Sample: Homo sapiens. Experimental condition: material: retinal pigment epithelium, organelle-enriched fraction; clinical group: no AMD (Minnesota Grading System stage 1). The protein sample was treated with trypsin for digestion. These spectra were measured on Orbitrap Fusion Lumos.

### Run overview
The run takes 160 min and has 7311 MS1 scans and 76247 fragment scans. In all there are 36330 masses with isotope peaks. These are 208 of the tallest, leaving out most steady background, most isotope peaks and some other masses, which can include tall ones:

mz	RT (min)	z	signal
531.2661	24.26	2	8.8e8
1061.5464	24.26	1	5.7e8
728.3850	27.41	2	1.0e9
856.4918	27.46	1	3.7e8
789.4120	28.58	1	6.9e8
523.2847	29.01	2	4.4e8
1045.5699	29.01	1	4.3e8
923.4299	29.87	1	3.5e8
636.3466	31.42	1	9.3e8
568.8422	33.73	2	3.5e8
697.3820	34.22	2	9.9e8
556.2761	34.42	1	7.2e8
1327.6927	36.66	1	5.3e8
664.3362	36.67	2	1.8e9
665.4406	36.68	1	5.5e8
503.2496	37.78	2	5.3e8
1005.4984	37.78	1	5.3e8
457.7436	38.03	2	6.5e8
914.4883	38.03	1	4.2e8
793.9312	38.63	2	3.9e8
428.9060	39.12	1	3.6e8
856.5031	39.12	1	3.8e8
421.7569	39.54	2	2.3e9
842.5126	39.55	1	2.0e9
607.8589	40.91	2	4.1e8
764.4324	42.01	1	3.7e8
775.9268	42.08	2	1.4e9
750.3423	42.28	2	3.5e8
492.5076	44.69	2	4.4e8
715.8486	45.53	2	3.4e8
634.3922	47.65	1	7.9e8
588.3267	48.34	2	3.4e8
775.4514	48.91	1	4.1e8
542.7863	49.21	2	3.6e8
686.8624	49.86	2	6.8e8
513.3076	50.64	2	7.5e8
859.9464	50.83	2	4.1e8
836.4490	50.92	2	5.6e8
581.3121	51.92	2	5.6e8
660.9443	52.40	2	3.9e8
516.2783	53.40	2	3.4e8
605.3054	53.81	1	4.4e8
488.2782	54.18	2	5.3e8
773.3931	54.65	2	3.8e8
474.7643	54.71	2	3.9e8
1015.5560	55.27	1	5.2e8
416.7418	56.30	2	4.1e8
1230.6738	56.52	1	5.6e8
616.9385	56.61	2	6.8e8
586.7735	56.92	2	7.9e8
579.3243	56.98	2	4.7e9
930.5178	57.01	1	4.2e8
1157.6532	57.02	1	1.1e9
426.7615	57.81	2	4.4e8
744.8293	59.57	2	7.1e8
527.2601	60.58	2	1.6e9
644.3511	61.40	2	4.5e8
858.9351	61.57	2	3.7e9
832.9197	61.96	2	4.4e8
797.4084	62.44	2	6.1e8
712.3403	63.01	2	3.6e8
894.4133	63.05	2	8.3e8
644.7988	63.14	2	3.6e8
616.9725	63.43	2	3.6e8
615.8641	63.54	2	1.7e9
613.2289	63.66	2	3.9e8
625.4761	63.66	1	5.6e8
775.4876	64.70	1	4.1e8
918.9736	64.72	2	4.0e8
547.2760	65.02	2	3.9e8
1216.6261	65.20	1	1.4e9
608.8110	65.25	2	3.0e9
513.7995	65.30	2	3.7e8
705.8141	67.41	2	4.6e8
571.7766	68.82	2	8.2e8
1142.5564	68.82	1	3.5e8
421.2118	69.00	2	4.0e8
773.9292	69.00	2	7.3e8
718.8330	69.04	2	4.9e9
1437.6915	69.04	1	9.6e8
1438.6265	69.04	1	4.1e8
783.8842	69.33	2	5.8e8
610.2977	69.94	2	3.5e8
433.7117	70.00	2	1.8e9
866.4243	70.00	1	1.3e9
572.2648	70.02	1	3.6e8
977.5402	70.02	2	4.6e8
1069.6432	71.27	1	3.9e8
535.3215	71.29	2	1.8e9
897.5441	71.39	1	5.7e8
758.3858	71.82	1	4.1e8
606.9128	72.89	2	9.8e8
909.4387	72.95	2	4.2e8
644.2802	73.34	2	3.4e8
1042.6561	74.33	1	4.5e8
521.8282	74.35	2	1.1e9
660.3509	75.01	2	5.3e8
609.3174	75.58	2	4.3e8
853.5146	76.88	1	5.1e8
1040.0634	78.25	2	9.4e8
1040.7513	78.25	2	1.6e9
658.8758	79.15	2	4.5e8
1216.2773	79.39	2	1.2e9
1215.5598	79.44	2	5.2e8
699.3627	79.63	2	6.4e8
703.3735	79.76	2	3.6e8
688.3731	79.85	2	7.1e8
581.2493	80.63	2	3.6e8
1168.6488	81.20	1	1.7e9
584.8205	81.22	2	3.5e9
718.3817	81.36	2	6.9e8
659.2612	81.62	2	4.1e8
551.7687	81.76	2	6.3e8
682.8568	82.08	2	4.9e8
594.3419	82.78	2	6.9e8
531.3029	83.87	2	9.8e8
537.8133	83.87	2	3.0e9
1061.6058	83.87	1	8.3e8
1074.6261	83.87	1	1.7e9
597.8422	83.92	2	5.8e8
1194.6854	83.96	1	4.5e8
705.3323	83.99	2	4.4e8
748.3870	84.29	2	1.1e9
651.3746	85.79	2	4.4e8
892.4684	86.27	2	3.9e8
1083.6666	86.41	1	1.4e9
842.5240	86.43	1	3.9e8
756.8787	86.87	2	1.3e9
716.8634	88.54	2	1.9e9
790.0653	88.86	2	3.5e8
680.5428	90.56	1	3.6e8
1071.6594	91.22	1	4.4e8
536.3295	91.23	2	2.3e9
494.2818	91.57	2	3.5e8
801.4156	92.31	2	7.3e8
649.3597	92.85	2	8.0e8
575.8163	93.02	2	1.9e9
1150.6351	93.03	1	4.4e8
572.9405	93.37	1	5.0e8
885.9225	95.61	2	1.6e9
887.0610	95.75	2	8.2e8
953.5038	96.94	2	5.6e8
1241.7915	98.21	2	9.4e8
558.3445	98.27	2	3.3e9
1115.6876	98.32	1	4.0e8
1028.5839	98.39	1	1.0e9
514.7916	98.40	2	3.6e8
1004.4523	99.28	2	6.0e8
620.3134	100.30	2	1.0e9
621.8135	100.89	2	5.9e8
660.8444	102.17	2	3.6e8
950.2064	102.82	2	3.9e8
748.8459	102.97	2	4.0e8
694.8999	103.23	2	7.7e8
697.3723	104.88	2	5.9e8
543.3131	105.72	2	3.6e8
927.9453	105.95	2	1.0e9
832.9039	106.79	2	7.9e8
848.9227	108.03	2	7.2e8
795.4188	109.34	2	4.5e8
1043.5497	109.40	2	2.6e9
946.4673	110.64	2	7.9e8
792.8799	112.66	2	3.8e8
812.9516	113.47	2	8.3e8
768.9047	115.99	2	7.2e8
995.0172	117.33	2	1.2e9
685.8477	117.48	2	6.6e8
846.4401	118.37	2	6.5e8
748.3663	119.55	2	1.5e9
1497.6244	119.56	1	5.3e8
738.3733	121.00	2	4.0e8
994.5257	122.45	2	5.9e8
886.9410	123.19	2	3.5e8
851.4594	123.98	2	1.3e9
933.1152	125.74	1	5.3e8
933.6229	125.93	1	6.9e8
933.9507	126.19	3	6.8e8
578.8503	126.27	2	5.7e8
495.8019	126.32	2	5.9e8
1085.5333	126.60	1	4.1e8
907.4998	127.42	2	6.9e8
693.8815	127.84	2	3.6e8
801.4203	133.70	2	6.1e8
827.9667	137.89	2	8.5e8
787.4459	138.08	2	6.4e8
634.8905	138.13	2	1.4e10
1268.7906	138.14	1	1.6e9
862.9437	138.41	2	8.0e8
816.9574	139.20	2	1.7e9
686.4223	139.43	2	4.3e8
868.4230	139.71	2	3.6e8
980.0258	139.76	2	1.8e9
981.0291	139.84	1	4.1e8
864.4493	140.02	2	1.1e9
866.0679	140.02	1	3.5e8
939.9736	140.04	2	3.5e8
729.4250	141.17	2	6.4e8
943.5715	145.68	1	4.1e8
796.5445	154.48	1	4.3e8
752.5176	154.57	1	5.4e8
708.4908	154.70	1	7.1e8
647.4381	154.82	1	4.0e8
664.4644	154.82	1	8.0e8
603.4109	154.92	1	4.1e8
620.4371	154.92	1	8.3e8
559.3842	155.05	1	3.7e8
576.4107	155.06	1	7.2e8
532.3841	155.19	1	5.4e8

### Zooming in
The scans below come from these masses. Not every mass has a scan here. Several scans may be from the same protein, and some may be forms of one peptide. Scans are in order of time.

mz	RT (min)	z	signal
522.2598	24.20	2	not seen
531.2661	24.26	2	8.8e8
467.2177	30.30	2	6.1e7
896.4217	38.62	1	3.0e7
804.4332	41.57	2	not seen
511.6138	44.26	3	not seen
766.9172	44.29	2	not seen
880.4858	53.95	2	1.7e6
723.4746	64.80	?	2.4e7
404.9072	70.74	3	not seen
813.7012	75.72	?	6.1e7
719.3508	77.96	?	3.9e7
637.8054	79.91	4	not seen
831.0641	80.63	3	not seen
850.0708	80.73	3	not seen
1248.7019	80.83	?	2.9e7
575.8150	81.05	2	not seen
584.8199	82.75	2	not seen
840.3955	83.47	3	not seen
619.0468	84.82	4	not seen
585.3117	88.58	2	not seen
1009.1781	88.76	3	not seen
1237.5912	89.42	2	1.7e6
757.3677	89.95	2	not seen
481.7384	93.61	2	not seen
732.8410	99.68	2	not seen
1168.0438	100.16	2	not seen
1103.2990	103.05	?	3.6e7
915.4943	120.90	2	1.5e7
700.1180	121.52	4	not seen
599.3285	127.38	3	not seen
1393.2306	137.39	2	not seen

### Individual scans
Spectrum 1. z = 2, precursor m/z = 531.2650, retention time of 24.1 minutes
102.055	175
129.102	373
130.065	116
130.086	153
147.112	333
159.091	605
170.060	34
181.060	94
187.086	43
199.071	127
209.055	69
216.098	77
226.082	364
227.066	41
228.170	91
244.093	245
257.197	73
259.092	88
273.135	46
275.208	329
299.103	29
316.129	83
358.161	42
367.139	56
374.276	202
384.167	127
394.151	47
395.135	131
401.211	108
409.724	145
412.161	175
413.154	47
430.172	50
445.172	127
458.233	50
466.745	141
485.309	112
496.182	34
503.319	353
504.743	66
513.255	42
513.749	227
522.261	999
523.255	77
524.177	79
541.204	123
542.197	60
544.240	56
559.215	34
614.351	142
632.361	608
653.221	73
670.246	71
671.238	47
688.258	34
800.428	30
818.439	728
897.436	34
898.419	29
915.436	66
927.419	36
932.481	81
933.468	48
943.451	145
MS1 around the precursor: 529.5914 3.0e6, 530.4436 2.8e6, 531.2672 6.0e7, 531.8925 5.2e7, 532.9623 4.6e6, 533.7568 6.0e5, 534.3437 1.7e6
Identified fragments: y1 +K = 147.112; y2 +K = 275.208; y3 +V = 374.276; y4 +E = 503.319; y5 +E = 632.361; y6 +W = 818.439; y6++ = 409.724; y7 +N = 932.481; y7++ = 466.745; b2 +EN = 244.093; b3 +W = 430.172; b4 +E = 559.215; b5 +E = 688.258; y1-H2O = 129.102; y1-NH3 = 130.086; y2-H2O = 257.197; y4-H2O = 485.309; y5-H2O = 614.351; y6-H2O = 800.428; y6-NH3++ = 401.211; y7-NH3++ = 458.233; b2-H2O = 226.082; b2-NH3 = 227.066; b3-H2O = 412.161; b4-H2O = 541.204; b5-H2O = 670.246; a1 = 102.055; a2 = 216.098; prec-H2O++ = 522.261; int(VK) = 228.170; int(EE) = 259.092; int(WE) = 316.129; int(EEV) = 358.161; int(WEE) = 445.172; int(WEEV) = 544.240; immonium W = 159.091
Top hit: ENWEEVKK, probability 99%

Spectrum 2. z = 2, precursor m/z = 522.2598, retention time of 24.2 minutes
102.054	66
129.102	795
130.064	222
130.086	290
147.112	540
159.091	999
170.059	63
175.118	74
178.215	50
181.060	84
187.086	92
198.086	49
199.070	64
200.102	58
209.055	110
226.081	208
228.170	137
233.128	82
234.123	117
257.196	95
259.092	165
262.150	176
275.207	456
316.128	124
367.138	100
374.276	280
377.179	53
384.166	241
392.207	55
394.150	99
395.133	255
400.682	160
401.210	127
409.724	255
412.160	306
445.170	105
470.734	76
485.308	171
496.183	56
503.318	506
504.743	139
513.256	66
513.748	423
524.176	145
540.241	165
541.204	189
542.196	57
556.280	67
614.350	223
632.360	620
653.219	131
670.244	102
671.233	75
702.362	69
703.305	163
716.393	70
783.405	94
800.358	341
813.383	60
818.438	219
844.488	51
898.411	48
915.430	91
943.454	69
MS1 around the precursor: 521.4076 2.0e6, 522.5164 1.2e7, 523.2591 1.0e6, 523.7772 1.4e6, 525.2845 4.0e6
Relative to scan 1, this peptide measures about 18.01 Da lighter. Recurring here: that scan's y1, y2, y3, y4, y5, y6 and y6++. Shifted by that mass: scan 1's b2 to 226.081, b3 to 412.160, b4 to 541.204, b5 to 670.244.
Identified fragments: y1 +K = 147.112; y2 +K = 275.207; y3 +V = 374.276; y4 +E = 503.318; y5 +E = 632.360; y6 +W = 818.438; y6++ = 409.724; b2 +[-18.0106]-EN = 226.081; b3 +W = 412.160; b4 +E = 541.204; b5 +E = 670.244; y1-H2O = 129.102; y1-NH3 = 130.086; y2-H2O = 257.196; y4-H2O = 485.308; y5-H2O = 614.350; y6-NH3++ = 401.210; b2-NH3 = 209.055; b3-H2O = 394.150; b3-NH3 = 395.133; b4-NH3 = 524.176; b5-NH3 = 653.219; a2 = 198.086; a3 = 384.166; prec-H2O++ = 513.256; prec-NH3++ = 513.748; int(VK) = 228.170; int(EE) = 259.092; int(WE) = 316.128; int(WEE) = 445.170; immonium E = 102.054; immonium W = 159.091
Top hit: [-18.0106]-ENWEEVKK, probability 75%

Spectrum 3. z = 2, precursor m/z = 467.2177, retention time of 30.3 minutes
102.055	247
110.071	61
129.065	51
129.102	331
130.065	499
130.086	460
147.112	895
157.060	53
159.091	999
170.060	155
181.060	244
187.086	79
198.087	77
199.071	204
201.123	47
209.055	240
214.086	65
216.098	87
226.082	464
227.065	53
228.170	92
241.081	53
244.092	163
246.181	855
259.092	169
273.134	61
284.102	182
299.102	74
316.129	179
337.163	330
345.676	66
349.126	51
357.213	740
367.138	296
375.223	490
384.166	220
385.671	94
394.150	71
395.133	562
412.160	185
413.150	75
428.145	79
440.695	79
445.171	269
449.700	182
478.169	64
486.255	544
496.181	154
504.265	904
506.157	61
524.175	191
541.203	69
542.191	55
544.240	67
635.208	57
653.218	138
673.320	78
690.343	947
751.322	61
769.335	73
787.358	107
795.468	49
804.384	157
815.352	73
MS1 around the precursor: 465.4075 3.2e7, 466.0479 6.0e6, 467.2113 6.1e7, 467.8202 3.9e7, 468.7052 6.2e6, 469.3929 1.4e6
Compared with scan 1, this peptide measures about 128.09 Da lighter. The peaks in common include that scan's b2 and y1. Shifted by that mass, divided by the ion's charge: that scan's y3 to 246.181 (y2 here), y4 to 375.223 (y3 here), y5 to 504.265 (y4 here), y6 to 690.343 (y5 here), y6++ to 345.676 (y5++ here).
Identified fragments: y1 +K = 147.112; y2 +V = 246.181; y3 +E = 375.223; y4 +E = 504.265; y5 +W = 690.343; y5++ = 345.676; y6 +N = 804.384; b2 +EN = 244.092; y1-H2O = 129.102; y1-NH3 = 130.086; y2-H2O = 228.170; y3-H2O = 357.213; y4-H2O = 486.255; y5-NH3 = 673.320; y5-NH3++ = 337.163; y6-NH3 = 787.358; b2-H2O = 226.082; b2-NH3 = 227.065; b3-H2O = 412.160; b4-H2O = 541.203; b4-NH3 = 542.191; a1 = 102.055; a2 = 216.098; int(EE-H2O) = 241.081; int(EE) = 259.092; int(WE) = 316.129; int(WEE) = 445.171; int(WEEV) = 544.240; immonium W = 159.091
Top hit: ENWEEVK, probability 99%

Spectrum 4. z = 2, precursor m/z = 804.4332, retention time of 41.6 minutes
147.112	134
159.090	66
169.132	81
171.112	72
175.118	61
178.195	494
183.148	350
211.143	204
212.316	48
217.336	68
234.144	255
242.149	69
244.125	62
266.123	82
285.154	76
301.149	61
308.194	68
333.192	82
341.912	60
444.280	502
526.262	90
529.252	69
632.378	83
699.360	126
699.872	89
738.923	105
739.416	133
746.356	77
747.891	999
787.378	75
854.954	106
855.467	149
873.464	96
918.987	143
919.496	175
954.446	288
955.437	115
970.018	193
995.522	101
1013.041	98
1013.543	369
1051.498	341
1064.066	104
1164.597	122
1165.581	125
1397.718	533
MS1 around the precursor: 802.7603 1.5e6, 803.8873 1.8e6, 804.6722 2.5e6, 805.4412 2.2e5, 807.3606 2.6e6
Identified fragments: y1 +K = 147.112; y2 +S = 234.144; y4 +PI = 444.280; y7 +K[+57.0215]ED = 873.464; y12 = 1397.718; y12++ = 699.360; y13++ +P = 747.891; b2 +IP = 211.143; b3 +P = 308.194; a2 = 183.148; int(LQ) = 242.149; int(DK[+57.0215]) = 301.149
Top hit: IPPLQADK[+57.0215]EDPISK, probability 65%; IPPLQADKE[+57.0215]DPISK, probability 5%

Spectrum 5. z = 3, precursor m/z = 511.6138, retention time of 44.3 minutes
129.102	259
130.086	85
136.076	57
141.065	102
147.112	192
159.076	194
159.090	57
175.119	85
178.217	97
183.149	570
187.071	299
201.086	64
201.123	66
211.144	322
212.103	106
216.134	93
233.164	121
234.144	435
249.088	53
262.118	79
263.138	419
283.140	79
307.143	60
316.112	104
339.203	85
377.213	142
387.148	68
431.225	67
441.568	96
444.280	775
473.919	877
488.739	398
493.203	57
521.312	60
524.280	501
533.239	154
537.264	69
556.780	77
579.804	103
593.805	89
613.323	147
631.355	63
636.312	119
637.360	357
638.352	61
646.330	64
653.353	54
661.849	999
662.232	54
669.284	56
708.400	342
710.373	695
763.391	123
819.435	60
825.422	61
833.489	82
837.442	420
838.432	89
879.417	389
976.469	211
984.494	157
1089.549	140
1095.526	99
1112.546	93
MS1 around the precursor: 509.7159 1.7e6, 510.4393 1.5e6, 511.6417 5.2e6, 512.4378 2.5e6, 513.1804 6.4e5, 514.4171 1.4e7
Identified fragments: y1 +K = 147.112; y2 +S = 234.144; y4 +PI = 444.280; y9 = 984.494; y10 +Q = 1112.546; y10++ = 556.780; y11++ +L = 613.323; y12++ +P = 661.849; y12+++ = 441.568; y13++ +P = 710.373; y13+++ = 473.919; b2 +IP = 211.144; b10 = 1089.549; b11++ +P = 593.805; y1-H2O = 129.102; y1-NH3 = 130.086; y2-H2O = 216.134; y10-NH3 = 1095.526; a2 = 183.149; int(PLQ) = 339.203
Top hit: IPPLQAD[-18.0106]KEDPISK, probability 40%; IPPLQADKED[-18.0106]PISK, probability 40%

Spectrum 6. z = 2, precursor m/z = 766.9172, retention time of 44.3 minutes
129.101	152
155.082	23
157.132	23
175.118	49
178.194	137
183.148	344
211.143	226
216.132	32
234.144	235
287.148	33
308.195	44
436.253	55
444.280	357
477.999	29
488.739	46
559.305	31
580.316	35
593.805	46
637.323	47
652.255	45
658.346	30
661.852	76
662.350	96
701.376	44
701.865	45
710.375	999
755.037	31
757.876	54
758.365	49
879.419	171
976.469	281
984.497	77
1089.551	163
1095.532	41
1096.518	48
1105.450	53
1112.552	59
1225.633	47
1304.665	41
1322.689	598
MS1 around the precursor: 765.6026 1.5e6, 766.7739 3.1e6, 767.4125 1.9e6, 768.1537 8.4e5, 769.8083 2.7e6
Identified fragments: y2 +SK = 234.144; y4 +PI = 444.280; y5 +D = 559.305; y9 = 984.497; y10 +Q = 1112.552; y11 +L = 1225.633; y12 +P = 1322.689; y12++ = 661.852; y13++ +P = 710.375; b2 +IP = 211.143; b3 +P = 308.195; b10 = 1089.551; b11++ +P = 593.805; y1-H2O = 129.101; y2-H2O = 216.132; y10-NH3 = 1095.532; y13-NH3++ = 701.865; a2 = 183.148; int(PPLQ) = 436.253; y12++ 13C = 662.350
Top hit: IPPLQAD[-18.0106]KEDPISK, probability 75%; IPPLQADKE[-18.0106]DPISK, probability 5%; IPPLQADKED[-18.0106]PISK, probability 5%

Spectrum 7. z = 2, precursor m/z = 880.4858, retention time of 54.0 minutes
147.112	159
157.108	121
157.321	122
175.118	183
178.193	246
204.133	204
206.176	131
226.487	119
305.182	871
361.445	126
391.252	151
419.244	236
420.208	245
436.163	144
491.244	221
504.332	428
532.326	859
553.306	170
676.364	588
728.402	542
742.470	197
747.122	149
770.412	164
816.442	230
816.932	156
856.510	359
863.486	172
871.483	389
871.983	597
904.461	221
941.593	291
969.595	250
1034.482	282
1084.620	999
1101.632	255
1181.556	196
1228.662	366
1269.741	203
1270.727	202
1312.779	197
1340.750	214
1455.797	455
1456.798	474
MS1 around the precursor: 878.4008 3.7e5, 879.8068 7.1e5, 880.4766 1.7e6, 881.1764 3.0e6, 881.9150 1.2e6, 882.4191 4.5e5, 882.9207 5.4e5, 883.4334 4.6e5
Identified fragments: y1 +K = 147.112; y2 +G = 204.133; y3 +T = 305.182; y4 +D = 420.208; y5 +A = 491.244; y6 +K[+57.0215] = 676.364; y8 +ID = 904.461; y11 +PLN = 1228.662; b3 +RYV = 419.244; b4 +L = 532.326; b6 +PL = 742.470; b7 +N = 856.510; b8 +I = 969.595; b9 +D = 1084.620; b10 +K[+57.0215] = 1269.741; b11 +A = 1340.750; b12 +D = 1455.797; b12++ = 728.402; b13-NH3++ = 770.412; a3 = 391.252; a4 = 504.332; a8 = 941.593; a11 = 1312.779; prec-H2O++ = 871.483; prec-NH3++ = 871.983; b12 13C = 1456.798
Top hit: RYVLPLNIDK[+57.0215]ADTGK, probability 90%

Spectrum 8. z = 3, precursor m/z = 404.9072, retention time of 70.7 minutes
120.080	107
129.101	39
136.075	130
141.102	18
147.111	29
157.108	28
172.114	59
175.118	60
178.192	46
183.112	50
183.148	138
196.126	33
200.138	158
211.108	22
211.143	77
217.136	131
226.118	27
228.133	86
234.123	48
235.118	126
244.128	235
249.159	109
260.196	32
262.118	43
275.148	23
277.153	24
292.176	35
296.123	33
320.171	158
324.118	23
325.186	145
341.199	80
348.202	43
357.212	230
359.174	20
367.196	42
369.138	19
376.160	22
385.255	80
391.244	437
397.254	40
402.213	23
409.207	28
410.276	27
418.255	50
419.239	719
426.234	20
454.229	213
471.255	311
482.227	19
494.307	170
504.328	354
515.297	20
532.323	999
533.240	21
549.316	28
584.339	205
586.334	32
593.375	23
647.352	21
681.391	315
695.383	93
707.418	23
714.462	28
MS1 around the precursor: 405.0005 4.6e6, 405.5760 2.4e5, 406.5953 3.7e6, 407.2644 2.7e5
Against scan 7, this peptide measures about 547.26 Da lighter. Recurring here: that scan's b3, b4 and y1. Shifted by that mass: scan 7's y8 to 357.212 (y3 here), y11 to 681.391 (y6 here).
Identified fragments: y1 +K = 147.111; y2 +D[-18.0106] = 244.128; y3 +I = 357.212; y4 +N = 471.255; y5 +L = 584.339; y6 +P = 681.391; y6++ = 341.199; b2 +RY = 320.171; b3 +V = 419.239; b4 +L = 532.323; y1-H2O = 129.101; y2-H2O = 226.118; y4-NH3 = 454.229; b3-NH3 = 402.213; b4-NH3 = 515.297; a2 = 292.176; a3 = 391.244; a4 = 504.328; int(ID[-18.0106]-CO) = 183.112; int(LP-CO) = 183.148; int(LN-CO) = 200.138; int(ID[-18.0106]) = 211.108; int(LP) = 211.143; int(LN) = 228.133; int(PLN) = 325.186; immonium Y = 136.075
Top hit: RYVLPLNID[-18.0106]K, probability 90%

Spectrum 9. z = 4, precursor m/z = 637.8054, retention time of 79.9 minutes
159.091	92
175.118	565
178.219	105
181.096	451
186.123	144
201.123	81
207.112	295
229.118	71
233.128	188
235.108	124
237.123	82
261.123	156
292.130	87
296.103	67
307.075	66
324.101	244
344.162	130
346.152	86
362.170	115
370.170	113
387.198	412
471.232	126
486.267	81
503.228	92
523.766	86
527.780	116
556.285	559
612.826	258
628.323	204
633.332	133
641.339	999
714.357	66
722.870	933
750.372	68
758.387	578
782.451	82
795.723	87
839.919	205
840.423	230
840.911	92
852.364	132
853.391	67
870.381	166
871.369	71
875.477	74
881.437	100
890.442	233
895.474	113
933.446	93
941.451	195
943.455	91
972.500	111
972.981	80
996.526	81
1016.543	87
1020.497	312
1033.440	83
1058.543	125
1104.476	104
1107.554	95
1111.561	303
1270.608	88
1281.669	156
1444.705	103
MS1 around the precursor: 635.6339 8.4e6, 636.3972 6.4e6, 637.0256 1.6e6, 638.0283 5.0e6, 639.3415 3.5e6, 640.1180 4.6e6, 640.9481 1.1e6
Identified fragments: y1 +R = 175.118; y3 +PD = 387.198; y4 +V = 486.267; y5 +F = 633.332; y7 +NH[+57.0215] = 941.451; y7++ = 471.232; y8++ +L = 527.780; y9 +G = 1111.561; y9++ = 556.285; y10++ +L = 612.826; y11 +G = 1281.669; y11++ = 641.339; y12++ +Y = 722.870; y13++ +A = 758.387; y14++ +Y = 839.919; y15++ +T = 890.442; y17++ +PY = 1020.497; y20+++ +C[+57.0215]GK = 795.723; b2 +YC[+57.0215] = 324.101; b7 = 870.381; b8 +Y = 1033.440; b9 +A = 1104.476; y3-NH3 = 370.170; y12-NH3++ = 714.357; y15-H2O++ = 881.437; b7-H2O = 852.364; a2 = 296.103; int(GK) = 186.123; int(YA-CO) = 207.112; int(PY-CO) = 233.128; int(YA) = 235.108; int(PY) = 261.123; int(AYG) = 292.130; int(PYT-H2O) = 344.162; int(C[+57.0215]GK) = 346.152; int(PYT) = 362.170; y14++ 13C = 840.423
Top hit: YC[+57.0215]GKPYTYAYGLGLNH[+57.0215]FVPDR, probability 75%

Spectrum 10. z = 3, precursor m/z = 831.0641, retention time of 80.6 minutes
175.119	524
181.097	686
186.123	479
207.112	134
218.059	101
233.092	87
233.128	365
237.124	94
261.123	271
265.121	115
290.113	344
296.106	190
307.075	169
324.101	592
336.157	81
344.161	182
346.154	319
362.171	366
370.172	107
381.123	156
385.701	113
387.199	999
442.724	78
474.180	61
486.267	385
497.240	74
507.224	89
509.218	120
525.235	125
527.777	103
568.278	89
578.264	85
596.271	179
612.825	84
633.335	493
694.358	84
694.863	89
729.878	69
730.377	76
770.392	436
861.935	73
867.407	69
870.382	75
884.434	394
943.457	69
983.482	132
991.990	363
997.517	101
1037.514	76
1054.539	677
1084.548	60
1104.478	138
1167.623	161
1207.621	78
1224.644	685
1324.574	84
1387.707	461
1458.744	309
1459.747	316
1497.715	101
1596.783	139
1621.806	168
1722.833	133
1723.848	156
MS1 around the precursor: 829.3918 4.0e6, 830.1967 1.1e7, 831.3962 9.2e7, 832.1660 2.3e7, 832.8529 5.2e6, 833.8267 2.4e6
Identified fragments: y1 +R = 175.119; y3 +PD = 387.199; y4 +V = 486.267; y5 +F = 633.335; y6 +H = 770.392; y6++ = 385.701; y7 +N = 884.434; y7++ = 442.724; y8 +L = 997.517; y9 +G = 1054.539; y9++ = 527.777; y10 +L = 1167.623; y11 +G = 1224.644; y11++ = 612.825; y12 +Y = 1387.707; y12++ = 694.358; y13 +A = 1458.744; y13++ = 729.878; y14 +Y = 1621.806; y15++ +T = 861.935; y16++ +Y = 943.457; y17++ +P = 991.990; y19++ +GK = 1084.548; b2 +YC[+57.0215] = 324.101; b3 +G = 381.123; b4 +K = 509.218; b7 +PYT = 870.382; b9 +YA = 1104.478; b11 +YG = 1324.574; y3-NH3 = 370.172; y7-NH3 = 867.407; y9-NH3 = 1037.514; y11-NH3 = 1207.621; y17-NH3++ = 983.482; a2 = 296.106; int(GK) = 186.123; int(C[+57.0215]G) = 218.059; int(PY-CO) = 233.128; int(PY) = 261.123; int(TYA) = 336.157; int(PYT-H2O) = 344.161; int(C[+57.0215]GK) = 346.154; int(PYT) = 362.171; int(PYTY) = 525.235; int(PYTYA) = 596.271; y12++ 13C = 694.863; y13++ 13C = 730.377; y13 13C = 1459.747
Top hit: YC[+57.0215]GKPYTYAYGLGLNHFVPDR, probability 99%

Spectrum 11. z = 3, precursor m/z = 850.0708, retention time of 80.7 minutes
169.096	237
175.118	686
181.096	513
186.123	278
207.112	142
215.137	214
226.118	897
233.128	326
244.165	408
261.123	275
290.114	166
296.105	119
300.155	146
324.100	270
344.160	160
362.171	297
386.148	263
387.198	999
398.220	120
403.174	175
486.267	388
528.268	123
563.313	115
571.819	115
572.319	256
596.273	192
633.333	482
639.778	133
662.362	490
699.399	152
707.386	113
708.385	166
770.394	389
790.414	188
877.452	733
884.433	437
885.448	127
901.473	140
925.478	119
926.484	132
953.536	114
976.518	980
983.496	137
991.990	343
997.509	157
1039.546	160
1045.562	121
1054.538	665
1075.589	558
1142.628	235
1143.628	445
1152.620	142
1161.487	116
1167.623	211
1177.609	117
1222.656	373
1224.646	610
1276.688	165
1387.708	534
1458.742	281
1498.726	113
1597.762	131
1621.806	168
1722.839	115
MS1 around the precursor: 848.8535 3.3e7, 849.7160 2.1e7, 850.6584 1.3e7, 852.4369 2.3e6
Relative to scan 10, this peptide measures about 57.02 Da heavier. Shared peaks include that scan's y8, y9, y10, y11, y12, y13, y14 and y17++.
Identified fragments: y1 +R = 175.118; y3 +PD = 387.198; y4 +V = 486.267; y5 +F = 633.333; y6 +H = 770.394; y7 +N = 884.433; y8 +L = 997.509; y9 +G = 1054.538; y10 +L = 1167.623; y11 +G = 1224.646; y12 +Y = 1387.708; y13 +A = 1458.742; y14 +Y = 1621.806; y15 +T = 1722.839; y17++ +PY = 991.990; b2 +YC[+57.0215] = 324.100; a2 = 296.105; int(PYT-H2O) = 344.160; int(PYT) = 362.171; int(C[+57.0215]GK[+57.0215]) = 403.174; int(PYTYA) = 596.273
Top hit: YC[+57.0215]GK[+57.0215]PYTYAYGLGLNHFVPDR, probability 75%

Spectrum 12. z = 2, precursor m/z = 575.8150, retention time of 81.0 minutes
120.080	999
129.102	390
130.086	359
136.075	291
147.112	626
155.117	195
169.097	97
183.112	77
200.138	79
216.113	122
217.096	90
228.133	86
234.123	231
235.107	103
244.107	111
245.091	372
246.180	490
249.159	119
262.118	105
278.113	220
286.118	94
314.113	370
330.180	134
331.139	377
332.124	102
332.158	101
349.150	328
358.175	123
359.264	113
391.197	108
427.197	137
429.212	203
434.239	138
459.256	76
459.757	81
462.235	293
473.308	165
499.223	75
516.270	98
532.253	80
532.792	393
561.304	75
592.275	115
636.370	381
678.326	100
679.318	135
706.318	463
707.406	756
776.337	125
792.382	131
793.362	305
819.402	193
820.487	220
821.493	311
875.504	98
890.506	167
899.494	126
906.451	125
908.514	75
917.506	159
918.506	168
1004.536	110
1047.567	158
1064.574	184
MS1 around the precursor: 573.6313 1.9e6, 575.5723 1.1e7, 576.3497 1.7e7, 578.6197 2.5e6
Identified fragments: y1 +K = 147.112; y2 +V = 246.180; y3 +I = 359.264; y4 +N = 473.308; y5 +Y = 636.370; y6 +A = 707.406; y7 +I = 820.487; b2 +NF = 262.118; b3 +S[-18.0106] = 331.139; b6 +IAY = 678.326; y1-H2O = 129.102; y1-NH3 = 130.086; b2-H2O = 244.107; b2-NH3 = 245.091; b3-NH3 = 314.113; b4-NH3 = 427.197; a2 = 234.123; int(S[-18.0106]I-CO) = 155.117; int(S[-18.0106]I) = 183.112; int(NI-CO) = 200.138; int(FS[-18.0106]) = 217.096; int(NI) = 228.133; int(AY) = 235.107; int(YN) = 278.113; int(FS[-18.0106]I) = 330.180; int(AYN) = 349.150; int(YNI) = 391.197; int(IAYN) = 462.235; immonium F = 120.080; immonium Y = 136.075
Top hit: NFS[-18.0106]IAYNIVK, probability 85%

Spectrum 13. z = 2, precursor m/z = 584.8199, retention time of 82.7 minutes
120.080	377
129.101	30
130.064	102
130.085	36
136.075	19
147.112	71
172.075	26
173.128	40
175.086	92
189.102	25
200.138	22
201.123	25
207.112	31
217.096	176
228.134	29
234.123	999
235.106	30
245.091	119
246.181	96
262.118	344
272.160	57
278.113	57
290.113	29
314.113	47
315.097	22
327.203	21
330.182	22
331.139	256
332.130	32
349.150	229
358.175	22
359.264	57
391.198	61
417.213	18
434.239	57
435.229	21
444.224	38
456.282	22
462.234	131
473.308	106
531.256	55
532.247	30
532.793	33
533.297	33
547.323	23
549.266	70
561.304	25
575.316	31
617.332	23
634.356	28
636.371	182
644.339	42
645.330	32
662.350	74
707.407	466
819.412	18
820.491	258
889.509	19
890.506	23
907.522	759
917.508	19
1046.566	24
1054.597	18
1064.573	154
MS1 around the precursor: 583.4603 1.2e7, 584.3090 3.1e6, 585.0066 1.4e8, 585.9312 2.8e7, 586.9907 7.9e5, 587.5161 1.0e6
Against scan 12, the neutral mass is about 18.01 Da heavier. The peaks in common include scan 12's b2, y1, y2, y3, y4, y5, y6 and y7. Shifted by that mass: scan 12's b3 to 349.150.
Identified fragments: y1 +K = 147.112; y2 +V = 246.181; y3 +I = 359.264; y4 +N = 473.308; y5 +Y = 636.371; y6 +A = 707.407; y7 +I = 820.491; y8 +S = 907.522; y9 +F = 1054.597; b2 +NF = 262.118; b3 +S = 349.150; b4 +I = 462.234; y1-H2O = 129.101; y1-NH3 = 130.085; y4-NH3 = 456.282; y8-H2O = 889.509; b2-NH3 = 245.091; b3-H2O = 331.139; b4-H2O = 444.224; a2 = 234.123; a4 = 434.239; int(SI-CO) = 173.128; int(NI-CO) = 200.138; int(SI) = 201.123; int(FS-CO) = 207.112; int(FS-H2O) = 217.096; int(NI) = 228.134; int(FS) = 235.106; int(SIA) = 272.160; int(YN) = 278.113; int(NIV) = 327.203; int(YNI) = 391.198; immonium F = 120.080; immonium Y = 136.075
Top hit: NFSIAYNIVK, probability 99%

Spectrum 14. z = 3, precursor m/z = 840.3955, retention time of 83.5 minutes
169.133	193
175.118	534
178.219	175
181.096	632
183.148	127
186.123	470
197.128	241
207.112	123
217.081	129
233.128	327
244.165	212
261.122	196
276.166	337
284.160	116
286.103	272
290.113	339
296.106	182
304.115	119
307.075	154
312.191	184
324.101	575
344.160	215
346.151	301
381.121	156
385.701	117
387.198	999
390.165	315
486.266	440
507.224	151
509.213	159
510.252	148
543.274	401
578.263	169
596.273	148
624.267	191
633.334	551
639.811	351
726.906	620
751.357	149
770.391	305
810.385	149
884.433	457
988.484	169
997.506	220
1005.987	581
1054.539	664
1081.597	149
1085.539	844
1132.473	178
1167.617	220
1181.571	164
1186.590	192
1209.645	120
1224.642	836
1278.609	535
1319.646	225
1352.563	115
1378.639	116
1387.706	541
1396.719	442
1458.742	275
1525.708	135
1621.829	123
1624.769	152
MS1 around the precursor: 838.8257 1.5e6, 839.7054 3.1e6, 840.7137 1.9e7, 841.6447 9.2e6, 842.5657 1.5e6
Against scan 10, the neutral mass is about 27.99 Da heavier. Recurring here: that scan's y6, y6++, y7, y9, y10, y11, y12 and y13. Moved by the same mass, divided by the ion's charge: that scan's b9 to 1132.473, b11 to 1352.563, y17++ to 1005.987.
Identified fragments: y1 +R = 175.118; y3 +PD = 387.198; y4 +V = 486.266; y5 +F = 633.334; y6 +H = 770.391; y6++ = 385.701; y7 +N = 884.433; y9 +GL = 1054.539; y10 +L = 1167.617; y11 +G = 1224.642; y12 +Y = 1387.706; y13 +A = 1458.742; y17++ = 1005.987; b2 +YC[+57.0215] = 324.101; b3 +G = 381.121; b4 +K = 509.213; b9 = 1132.473; b11 +YG = 1352.563; a2 = 296.106; int(VP-CO) = 169.133; int(GK) = 186.123; int(VP) = 197.128; int(PY-CO) = 233.128; int(PY) = 261.122; int(C[+57.0215]GK) = 346.151; int(PYT[+27.9949]) = 390.165; int(PYT[+27.9949]YA) = 624.267
Top hit: YC[+57.0215]GKPYT[+27.9949]YAYGLGLNHFVPDR, probability 85%

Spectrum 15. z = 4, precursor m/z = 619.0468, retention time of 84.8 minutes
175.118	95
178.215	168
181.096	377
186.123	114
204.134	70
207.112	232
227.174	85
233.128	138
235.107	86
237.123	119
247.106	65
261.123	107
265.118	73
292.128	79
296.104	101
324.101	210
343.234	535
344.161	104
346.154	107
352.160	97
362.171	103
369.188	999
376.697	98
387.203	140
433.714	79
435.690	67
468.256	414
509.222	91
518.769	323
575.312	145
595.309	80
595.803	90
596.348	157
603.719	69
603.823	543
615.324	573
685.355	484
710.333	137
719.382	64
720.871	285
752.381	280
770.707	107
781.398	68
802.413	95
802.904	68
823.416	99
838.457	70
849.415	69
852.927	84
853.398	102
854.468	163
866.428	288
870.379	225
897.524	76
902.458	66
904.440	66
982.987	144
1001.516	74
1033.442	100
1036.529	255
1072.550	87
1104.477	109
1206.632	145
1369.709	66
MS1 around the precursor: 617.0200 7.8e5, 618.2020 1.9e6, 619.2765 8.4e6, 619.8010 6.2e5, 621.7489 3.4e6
Relative to scan 10, the neutral mass is about 18.01 Da lighter. The peaks in common include that scan's b2, b4, b7, b9 and y1. Shifted by that mass, divided by the ion's charge: scan 10's y3 to 369.188, y4 to 468.256, y5 to 615.324, y6 to 752.381, y6++ to 376.697.
Identified fragments: y1 +R = 175.118; y3 +PD[-18.0106] = 369.188; y4 +V = 468.256; y5 +F = 615.324; y6 +H = 752.381; y6++ = 376.697; y7 +N = 866.428; y7++ = 433.714; y9 +GL = 1036.529; y9++ = 518.769; y10++ +L = 575.312; y11 +G = 1206.632; y11++ = 603.823; y12 +Y = 1369.709; y12++ = 685.355; y13++ +A = 720.871; y14++ +Y = 802.413; y15++ +T = 852.927; y17++ +PY = 982.987; y20+++ +C[+57.0215]GK = 770.707; b2 +YC[+57.0215] = 324.101; b4 +GK = 509.222; b7 +PYT = 870.379; b7++ = 435.690; b8 +Y = 1033.442; b9 +A = 1104.477; y3-NH3 = 352.160; y11-NH3++ = 595.309; b12-H2O++ = 710.333; a2 = 296.104; int(GK) = 186.123; int(YA-CO) = 207.112; int(PY-CO) = 233.128; int(YA) = 235.107; int(YT-CO) = 237.123; int(YT-H2O) = 247.106; int(PY) = 261.123; int(YT) = 265.118; int(AYG) = 292.128; int(PYT-H2O) = 344.161; int(C[+57.0215]GK) = 346.154; int(PYT) = 362.171
Top hit: YC[+57.0215]GKPYTYAYGLGLNHFVPD[-18.0106]R, probability 85%

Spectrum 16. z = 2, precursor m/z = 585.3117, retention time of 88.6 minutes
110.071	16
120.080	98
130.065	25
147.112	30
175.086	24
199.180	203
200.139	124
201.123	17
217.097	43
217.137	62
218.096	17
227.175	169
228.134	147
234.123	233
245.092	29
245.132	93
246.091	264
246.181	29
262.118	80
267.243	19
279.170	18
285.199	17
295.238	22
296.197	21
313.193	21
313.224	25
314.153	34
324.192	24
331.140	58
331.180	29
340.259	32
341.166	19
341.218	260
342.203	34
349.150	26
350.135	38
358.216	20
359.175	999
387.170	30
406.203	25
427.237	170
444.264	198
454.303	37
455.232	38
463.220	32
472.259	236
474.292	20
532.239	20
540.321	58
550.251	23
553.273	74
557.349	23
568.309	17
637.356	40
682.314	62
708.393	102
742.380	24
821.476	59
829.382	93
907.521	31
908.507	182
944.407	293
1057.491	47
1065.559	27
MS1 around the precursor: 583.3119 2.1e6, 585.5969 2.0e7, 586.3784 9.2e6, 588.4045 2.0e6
Against scan 13, the neutral mass is about 0.98 Da heavier. Shared peaks include scan 13's b2, b3, y1 and y2. Shifted by that mass: scan 13's y4 to 474.292, y5 to 637.356, y6 to 708.393, y7 to 821.476, y8 to 908.507.
Identified fragments: y1 +K = 147.112; y2 +V = 246.181; y4 +N[+0.9840]I = 474.292; y5 +Y = 637.356; y6 +A = 708.393; y7 +I = 821.476; y8 +S = 908.507; b2 +NF = 262.118; b3 +S = 349.150; b2-NH3 = 245.092; b3-H2O = 331.140; a2 = 234.123; immonium F = 120.080
Top hit: NFSIAYN[+0.9840]IVK, probability 95%

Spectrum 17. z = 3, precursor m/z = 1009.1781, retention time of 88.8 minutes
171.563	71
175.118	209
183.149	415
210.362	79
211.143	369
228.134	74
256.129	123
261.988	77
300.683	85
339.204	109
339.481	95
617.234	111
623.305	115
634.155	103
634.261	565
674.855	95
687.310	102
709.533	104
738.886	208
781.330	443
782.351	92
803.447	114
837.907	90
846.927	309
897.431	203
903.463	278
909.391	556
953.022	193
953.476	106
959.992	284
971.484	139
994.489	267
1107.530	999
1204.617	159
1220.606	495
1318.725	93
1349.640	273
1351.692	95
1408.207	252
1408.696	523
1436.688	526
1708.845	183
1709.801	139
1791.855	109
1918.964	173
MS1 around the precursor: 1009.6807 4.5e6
Identified fragments: y1 +R = 175.118; y5 = 634.261; y6 +F = 781.330; y7 +Q = 909.391; y9 +VV = 1107.530; y10 +I = 1220.606; y11 +E = 1349.640; y12 +S = 1436.688; y14 +SK[+57.0215] = 1708.845; y16 +PI = 1918.964; y24++ = 1408.207; y25+++ +P = 971.484; b2 +IP = 211.143; b11 = 1204.617; b16++ = 903.463; b17++ +I = 959.992; y5-NH3 = 617.234; a2 = 183.149; int(VQ) = 228.134; int(PLQ) = 339.204
Top hit: IPPLQADKEDPISK[+57.0215]SEIVVQFPC[+57.0215]SDR, probability 40%

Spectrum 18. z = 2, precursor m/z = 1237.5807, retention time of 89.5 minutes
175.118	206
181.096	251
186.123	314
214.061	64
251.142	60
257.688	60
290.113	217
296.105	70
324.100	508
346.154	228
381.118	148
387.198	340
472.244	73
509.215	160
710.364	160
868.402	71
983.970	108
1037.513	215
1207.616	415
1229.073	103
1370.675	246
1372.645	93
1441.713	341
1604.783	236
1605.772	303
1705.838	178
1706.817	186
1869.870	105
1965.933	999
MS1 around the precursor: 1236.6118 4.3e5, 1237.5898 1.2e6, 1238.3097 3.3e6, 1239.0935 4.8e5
Relative to scan 10, the neutral mass is about 17.02 Da lighter. Shared peaks include scan 10's b2, b3, b4, y1 and y3. Shifted by that mass: scan 10's y9 to 1037.513, y11 to 1207.616, y12 to 1370.675, y13 to 1441.713, y14 to 1604.783.
Identified fragments: y1 +R = 175.118; y3 +PD = 387.198; y9 = 1037.513; y11 +GL = 1207.616; y12 +Y = 1370.675; y13 +A = 1441.713; y14 +Y = 1604.783; y15 +T = 1705.838; y17 +PY = 1965.933; b2 +YC[+57.0215] = 324.100; b3 +G = 381.118; b4 +K = 509.215; a2 = 296.105; prec-NH3++ = 1229.073; int(GK) = 186.123; int(C[+57.0215]GK) = 346.154
Top hit: YC[+57.0215]GKPYTYAYGLGLN[-17.0265]HFVPDR, probability 65%

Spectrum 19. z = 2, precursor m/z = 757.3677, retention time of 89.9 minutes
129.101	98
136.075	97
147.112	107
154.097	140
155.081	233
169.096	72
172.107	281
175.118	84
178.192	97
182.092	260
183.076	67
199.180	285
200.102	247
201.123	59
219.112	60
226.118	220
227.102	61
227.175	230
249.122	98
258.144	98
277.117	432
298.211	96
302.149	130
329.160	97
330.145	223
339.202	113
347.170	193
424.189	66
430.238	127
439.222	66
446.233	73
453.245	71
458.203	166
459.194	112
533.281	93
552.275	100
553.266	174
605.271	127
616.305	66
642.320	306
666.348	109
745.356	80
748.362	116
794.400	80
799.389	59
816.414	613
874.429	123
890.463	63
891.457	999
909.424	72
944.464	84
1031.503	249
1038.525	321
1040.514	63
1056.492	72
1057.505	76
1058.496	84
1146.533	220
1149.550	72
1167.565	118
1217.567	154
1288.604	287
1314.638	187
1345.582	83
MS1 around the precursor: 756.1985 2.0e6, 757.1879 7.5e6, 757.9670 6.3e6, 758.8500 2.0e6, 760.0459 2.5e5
Identified fragments: y1 +K = 147.112; y3 +YQ[+0.9840] = 439.222; y4 +N = 553.266; y5 +I = 666.348; y6 +Q = 794.400; y7 +P = 891.457; y7++ = 446.233; y8 +F = 1038.525; y9 +E = 1167.565; y10 +F = 1314.638; b2 +QA = 200.102; b3 +F = 347.170; y1-H2O = 129.101; y2-H2O = 258.144; y7-NH3 = 874.429; y9-H2O = 1149.550; b2-H2O = 182.092; b2-NH3 = 183.076; b3-H2O = 329.160; b3-NH3 = 330.145; b4-H2O = 458.203; b4-NH3 = 459.194; b5-H2O = 605.271; b8-NH3 = 944.464; b9-H2O = 1057.505; b9-NH3 = 1058.496; a2 = 172.107; prec-H2O++ = 748.362; int(AF) = 219.112; int(PQ) = 226.118; int(FE-CO) = 249.122; int(FE) = 277.117; int(PQI) = 339.202; int(FEF) = 424.189; int(PQIN) = 453.245; int(PQINY) = 616.305; int(PQINYQ[+0.9840]) = 745.356; immonium Y = 136.075
Top hit: QAFEFPQINYQ[+0.9840]K, probability 95%

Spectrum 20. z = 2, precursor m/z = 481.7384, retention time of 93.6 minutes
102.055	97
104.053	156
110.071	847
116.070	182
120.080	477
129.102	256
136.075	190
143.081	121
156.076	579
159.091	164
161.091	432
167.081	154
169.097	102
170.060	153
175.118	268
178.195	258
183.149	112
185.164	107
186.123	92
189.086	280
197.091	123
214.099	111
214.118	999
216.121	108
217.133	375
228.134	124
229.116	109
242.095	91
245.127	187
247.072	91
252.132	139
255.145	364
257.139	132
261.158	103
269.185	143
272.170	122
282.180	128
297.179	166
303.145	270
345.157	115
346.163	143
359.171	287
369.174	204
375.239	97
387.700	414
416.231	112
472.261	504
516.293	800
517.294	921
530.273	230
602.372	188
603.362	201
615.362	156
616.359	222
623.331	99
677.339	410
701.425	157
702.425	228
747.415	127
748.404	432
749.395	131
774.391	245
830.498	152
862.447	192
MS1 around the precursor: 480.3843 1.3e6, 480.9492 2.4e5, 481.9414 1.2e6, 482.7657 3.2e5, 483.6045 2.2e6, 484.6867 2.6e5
Identified fragments: y1 +H = 156.076; y2 +F = 303.145; y3 +L = 416.231; y4 +N = 530.273; y5 +F = 677.339; y6 +P = 774.391; y6++ = 387.700; b2 +TS = 189.086; a2 = 161.091; int(PFN) = 359.171; immonium H = 110.071; immonium F = 120.080
Top hit: TSPFNLFH, probability 99%

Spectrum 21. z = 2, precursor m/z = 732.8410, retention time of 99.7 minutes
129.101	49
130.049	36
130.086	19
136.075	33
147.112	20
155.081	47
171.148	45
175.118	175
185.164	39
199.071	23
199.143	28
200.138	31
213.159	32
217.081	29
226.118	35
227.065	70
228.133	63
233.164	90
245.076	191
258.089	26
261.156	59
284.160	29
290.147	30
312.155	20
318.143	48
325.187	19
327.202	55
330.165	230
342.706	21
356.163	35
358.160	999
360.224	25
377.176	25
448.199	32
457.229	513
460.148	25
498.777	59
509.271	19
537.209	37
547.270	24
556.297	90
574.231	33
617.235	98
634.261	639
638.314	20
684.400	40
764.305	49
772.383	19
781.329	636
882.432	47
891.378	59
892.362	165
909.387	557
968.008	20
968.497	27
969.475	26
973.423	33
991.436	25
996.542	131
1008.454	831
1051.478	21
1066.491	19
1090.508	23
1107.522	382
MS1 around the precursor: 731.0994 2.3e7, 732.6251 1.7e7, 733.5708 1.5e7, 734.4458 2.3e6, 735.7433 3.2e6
Identified fragments: y1 +R = 175.118; y2 +D = 290.147; y3 +S = 377.176; y4 +C[+57.0215] = 537.209; y5 +P = 634.261; y6 +F = 781.329; y7 +Q = 909.387; y8 +V = 1008.454; y9 +V = 1107.522; b2 +[+27.9949]-SE = 245.076; b3 +I = 358.160; b4 +V = 457.229; b5 +V = 556.297; y5-NH3 = 617.235; y6-NH3 = 764.305; y7-H2O = 891.378; y7-NH3 = 892.362; y8-NH3 = 991.436; b2-H2O = 227.065; a2 = 217.081; a3 = 330.165; int(VV-CO) = 171.148; int(IV-CO) = 185.164; int(VV) = 199.143; int(VQ-CO) = 200.138; int(IV) = 213.159; int(VQ) = 228.133; int(PC[+57.0215]) = 258.089; int(VVQ) = 327.202; int(PC[+57.0215]SD) = 460.148
Top hit: [+27.9949]-SEIVVQFPC[+57.0215]SDR, probability 75%; S[+27.9949]EIVVQFPC[+57.0215]SDR, probability 10%

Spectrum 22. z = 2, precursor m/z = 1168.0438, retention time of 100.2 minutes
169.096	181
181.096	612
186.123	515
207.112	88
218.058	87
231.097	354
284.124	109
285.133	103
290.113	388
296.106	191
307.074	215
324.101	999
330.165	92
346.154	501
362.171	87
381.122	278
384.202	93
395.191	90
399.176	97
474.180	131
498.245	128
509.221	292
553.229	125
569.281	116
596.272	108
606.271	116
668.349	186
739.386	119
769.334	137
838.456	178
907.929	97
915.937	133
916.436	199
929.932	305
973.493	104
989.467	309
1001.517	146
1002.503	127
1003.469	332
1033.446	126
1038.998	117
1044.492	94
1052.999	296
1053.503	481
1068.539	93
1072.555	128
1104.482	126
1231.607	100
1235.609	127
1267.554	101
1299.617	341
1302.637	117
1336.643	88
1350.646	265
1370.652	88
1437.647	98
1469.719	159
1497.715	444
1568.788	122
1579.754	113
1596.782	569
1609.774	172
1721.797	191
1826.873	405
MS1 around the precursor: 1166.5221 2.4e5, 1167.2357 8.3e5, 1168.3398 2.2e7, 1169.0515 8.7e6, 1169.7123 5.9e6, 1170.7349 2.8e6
Compared with scan 10, this peptide measures about 156.10 Da lighter. Shared peaks include scan 10's b2, b3, b4 and b9. Shifted by that mass: that scan's y3 to 231.097 (y2 here), y4 to 330.165 (y3 here), y11 to 1068.539 (y10 here), y12 to 1231.607 (y11 here), y13 to 1302.637 (y12 here).
Identified fragments: y2 +PD = 231.097; y3 +V = 330.165; y10 = 1068.539; y11 +Y = 1231.607; y12 +A = 1302.637; y16 = 1826.873; b2 +YC[+57.0215] = 324.101; b3 +G = 381.122; b4 +K = 509.221; b5 +P = 606.271; b6 +Y = 769.334; b8 +TY = 1033.446; b9 +A = 1104.482; b10 +Y = 1267.554; b12 +GL = 1437.647; b15 +GLN = 1721.797; b16++ +H = 929.932; b17++ +F = 1003.469; b18++ +V = 1052.999; b18-NH3++ = 1044.492; a2 = 296.106; int(C[+57.0215]GK) = 346.154; int(PYT) = 362.171; int(HFV) = 384.202; int(NHF) = 399.176; int(NHFV) = 498.245; int(PYTYA) = 596.272; b18++ 13C = 1053.503
Top hit: YC[+57.0215]GKPYTYAYGLGLNHFVPD, probability 99%

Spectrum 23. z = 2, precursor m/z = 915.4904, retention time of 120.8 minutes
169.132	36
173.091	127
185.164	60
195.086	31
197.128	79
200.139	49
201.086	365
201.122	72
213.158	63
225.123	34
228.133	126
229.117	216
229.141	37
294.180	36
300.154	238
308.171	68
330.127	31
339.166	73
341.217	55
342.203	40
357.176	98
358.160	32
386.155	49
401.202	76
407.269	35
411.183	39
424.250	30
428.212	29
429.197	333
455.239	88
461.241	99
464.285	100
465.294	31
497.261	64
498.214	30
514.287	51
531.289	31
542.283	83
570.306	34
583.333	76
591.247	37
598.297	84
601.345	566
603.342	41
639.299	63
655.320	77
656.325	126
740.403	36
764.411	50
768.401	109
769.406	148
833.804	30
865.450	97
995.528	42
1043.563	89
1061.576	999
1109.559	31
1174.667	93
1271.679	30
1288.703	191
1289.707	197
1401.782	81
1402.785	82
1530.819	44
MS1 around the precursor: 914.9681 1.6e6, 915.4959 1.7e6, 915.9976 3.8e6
Identified fragments: -
Top hit: unassigned

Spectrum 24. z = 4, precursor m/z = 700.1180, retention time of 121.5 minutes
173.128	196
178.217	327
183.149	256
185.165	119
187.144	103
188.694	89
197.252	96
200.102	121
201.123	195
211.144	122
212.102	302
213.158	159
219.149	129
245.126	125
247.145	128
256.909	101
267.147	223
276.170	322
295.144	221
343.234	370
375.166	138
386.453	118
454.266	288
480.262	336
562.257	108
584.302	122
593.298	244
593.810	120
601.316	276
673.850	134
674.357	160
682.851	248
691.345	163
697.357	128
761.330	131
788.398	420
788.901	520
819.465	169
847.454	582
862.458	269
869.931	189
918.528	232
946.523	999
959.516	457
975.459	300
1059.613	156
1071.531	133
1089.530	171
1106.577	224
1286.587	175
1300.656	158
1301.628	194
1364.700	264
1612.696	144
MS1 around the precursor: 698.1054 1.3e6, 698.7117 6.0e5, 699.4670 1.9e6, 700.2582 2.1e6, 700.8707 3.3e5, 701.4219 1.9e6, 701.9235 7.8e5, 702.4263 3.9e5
Identified fragments: y3 +PVK = 343.234; y5 +ET[+27.9949] = 601.316; y7 +FV = 847.454; y8 +V = 946.523; y9 +I = 1059.613; b2 +FK = 276.170; b12 = 1364.700; b12++ = 682.851; b14++ +PN = 788.398; b15++ +Y = 869.931; y4-H2O = 454.266; b12-H2O++ = 673.850; int(PNY) = 375.166; b12-H2O++ 13C = 674.357; b14++ 13C = 788.901
Top hit: FKPSYVHSFGLTPNYIVFVET[+27.9949]PVK, probability 40%

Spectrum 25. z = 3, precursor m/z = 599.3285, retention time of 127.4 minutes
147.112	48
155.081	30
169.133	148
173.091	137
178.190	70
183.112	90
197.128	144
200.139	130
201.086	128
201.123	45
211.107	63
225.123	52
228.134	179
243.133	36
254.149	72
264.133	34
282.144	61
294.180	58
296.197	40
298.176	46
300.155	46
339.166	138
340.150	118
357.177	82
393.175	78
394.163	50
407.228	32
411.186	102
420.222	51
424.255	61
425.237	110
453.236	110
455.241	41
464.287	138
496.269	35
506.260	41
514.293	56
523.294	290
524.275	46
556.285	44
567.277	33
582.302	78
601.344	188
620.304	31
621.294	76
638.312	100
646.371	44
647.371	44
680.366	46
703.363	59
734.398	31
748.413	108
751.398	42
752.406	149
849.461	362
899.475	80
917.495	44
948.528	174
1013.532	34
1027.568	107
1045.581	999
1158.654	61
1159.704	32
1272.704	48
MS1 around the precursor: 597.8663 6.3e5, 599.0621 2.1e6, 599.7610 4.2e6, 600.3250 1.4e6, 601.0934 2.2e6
Identified fragments: y1 +K = 147.112; y2 +F = 294.180; y4 +GL = 464.287; y5 +H = 601.344; y6 +F = 748.413; y7 +T = 849.461; y7++ = 425.237; y8 +V = 948.528; y9 +P = 1045.581; y9++ = 523.294; y10 +I = 1158.654; y11 +N = 1272.704; b2 +AE = 201.086; b3 +V = 300.155; b4 +E[-18.0106] = 411.186; b5 +I = 524.275; b6 +N = 638.312; b7 +I = 751.398; y9-H2O = 1027.568; y9-H2O++ = 514.293; b3-H2O = 282.144; b4-H2O = 393.175; b5-H2O = 506.260; b6-H2O = 620.304; b6-NH3 = 621.294; a2 = 173.091; int(PV-CO) = 169.133; int(VE[-18.0106]-CO) = 183.112; int(PV) = 197.128; int(IN-CO) = 200.139; int(VT) = 201.123; int(VE[-18.0106]) = 211.107; int(E[-18.0106]I) = 225.123; int(IN) = 228.134; int(PVT) = 298.176; int(E[-18.0106]IN) = 339.166; int(EVE[-18.0106]) = 340.150; int(NIPV) = 424.255; int(EVE[-18.0106]I) = 453.236; int(FHGL) = 455.241; int(PVTFH) = 582.302
Top hit: AEVE[-18.0106]INIPVTFHGLFK, probability 85%

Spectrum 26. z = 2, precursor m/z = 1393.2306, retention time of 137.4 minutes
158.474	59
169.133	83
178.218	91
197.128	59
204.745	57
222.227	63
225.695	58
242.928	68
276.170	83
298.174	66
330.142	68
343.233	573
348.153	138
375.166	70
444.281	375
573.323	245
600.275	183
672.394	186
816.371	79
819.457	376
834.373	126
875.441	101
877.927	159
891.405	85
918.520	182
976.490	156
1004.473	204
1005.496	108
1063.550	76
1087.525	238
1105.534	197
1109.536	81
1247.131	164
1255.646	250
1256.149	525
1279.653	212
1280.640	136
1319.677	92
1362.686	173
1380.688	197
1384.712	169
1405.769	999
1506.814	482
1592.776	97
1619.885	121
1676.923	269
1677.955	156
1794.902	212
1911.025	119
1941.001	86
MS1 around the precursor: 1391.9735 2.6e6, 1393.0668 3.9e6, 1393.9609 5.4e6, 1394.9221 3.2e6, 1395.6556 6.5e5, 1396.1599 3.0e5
Identified fragments: y3 +PVK = 343.233; y4 +T = 444.281; y5 +E = 573.323; y6 +V = 672.394; y7 +F = 819.457; y8 +V = 918.520; y12 = 1405.769; y13 +T = 1506.814; y14 +L = 1619.885; y15 +G = 1676.923; y17 +SF = 1911.025; y22++ = 1255.646; b2 +FK = 276.170; b7 = 875.441; b9 +SF = 1109.536; b11 +GL = 1279.653; b12 +T = 1380.688; b15++ +PNY = 877.927; y22-NH3++ = 1247.131; b12-H2O = 1362.686; prec-NH3++ = 1384.712; int(PV-CO) = 169.133; int(PV) = 197.128; int(TPV) = 298.174; int(PNY) = 375.166; int(P[+15.9949]SYVH) = 600.275; y22++ 13C = 1256.149
Top hit: FKP[+15.9949]SYVHSFGLTPNYIVFVETPVK, probability 45%; FKPSYVH[+15.9949]SFGLTPNYIVFVETPVK, probability 25%

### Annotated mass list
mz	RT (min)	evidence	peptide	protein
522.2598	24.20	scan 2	[-18.0106]-ENWEEVKK (uncertain)	RPE65, if the peptide is right
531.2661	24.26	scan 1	ENWEEVKK	RPE65
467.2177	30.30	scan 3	ENWEEVK	RPE65
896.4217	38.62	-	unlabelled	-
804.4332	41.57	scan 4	IPPLQADK[+57.0215]EDPISK (uncertain)	RPE65, if the peptide is right
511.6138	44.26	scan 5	IPPLQAD[-18.0106]KEDPISK (site uncertain)	RPE65
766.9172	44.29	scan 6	IPPLQAD[-18.0106]KEDPISK (site uncertain)	RPE65
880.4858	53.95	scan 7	RYVLPLNIDK[+57.0215]ADTGK	RPE65
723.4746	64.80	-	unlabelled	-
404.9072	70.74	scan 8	RYVLPLNID[-18.0106]K	RPE65
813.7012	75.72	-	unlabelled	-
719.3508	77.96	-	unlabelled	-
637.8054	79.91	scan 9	YC[+57.0215]GKPYTYAYGLGLNH[+57.0215]FVPDR (uncertain)	RPE65, if the peptide is right
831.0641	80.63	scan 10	YC[+57.0215]GKPYTYAYGLGLNHFVPDR	RPE65
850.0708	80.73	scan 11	YC[+57.0215]GK[+57.0215]PYTYAYGLGLNHFVPDR (uncertain)	RPE65, if the peptide is right
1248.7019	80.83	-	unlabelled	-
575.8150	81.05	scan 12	NFS[-18.0106]IAYNIVK	RPE65
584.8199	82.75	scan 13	NFSIAYNIVK	RPE65
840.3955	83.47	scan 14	YC[+57.0215]GKPYT[+27.9949]YAYGLGLNHFVPDR	RPE65
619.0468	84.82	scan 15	YC[+57.0215]GKPYTYAYGLGLNHFVPD[-18.0106]R	RPE65
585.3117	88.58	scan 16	NFSIAYN[+0.9840]IVK	RPE65
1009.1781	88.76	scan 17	IPPLQADKEDPISK[+57.0215]SEIVVQFPC[+57.0215]SDR (only a guess)	RPE65, if the peptide is right
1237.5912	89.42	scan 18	YC[+57.0215]GKPYTYAYGLGLN[-17.0265]HFVPDR (uncertain)	RPE65, if the peptide is right
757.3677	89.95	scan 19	QAFEFPQINYQ[+0.9840]K	RPE65
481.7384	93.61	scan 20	TSPFNLFH	RPE65
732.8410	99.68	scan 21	[+27.9949]-SEIVVQFPC[+57.0215]SDR (site uncertain)	RPE65
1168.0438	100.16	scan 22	YC[+57.0215]GKPYTYAYGLGLNHFVPD	RPE65
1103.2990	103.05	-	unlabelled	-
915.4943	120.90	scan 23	unlabelled	-
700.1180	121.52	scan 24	FKPSYVHSFGLTPNYIVFVET[+27.9949]PVK (only a guess)	RPE65, if the peptide is right
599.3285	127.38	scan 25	AEVE[-18.0106]INIPVTFHGLFK	RPE65
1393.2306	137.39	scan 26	FKP[+15.9949]SYVHSFGLTPNYIVFVETPVK (only a guess)	RPE65, if the peptide is right

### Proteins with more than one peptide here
- Scans 1, 3, 5, 6, 7, 8, 10, 12, 13, 14, 15, 16, 19, 20, 21, 22 and 25: 12 peptides of Retinoid isomerohydrolase (RPE65, Q16518). These scans cover residues 199-234, 306-313, 348-355, 367-381, 414-446 and 516-531 of its 533 residues. Scans 2, 4, 9, 11, 17, 18, 24 and 26 may belong here too.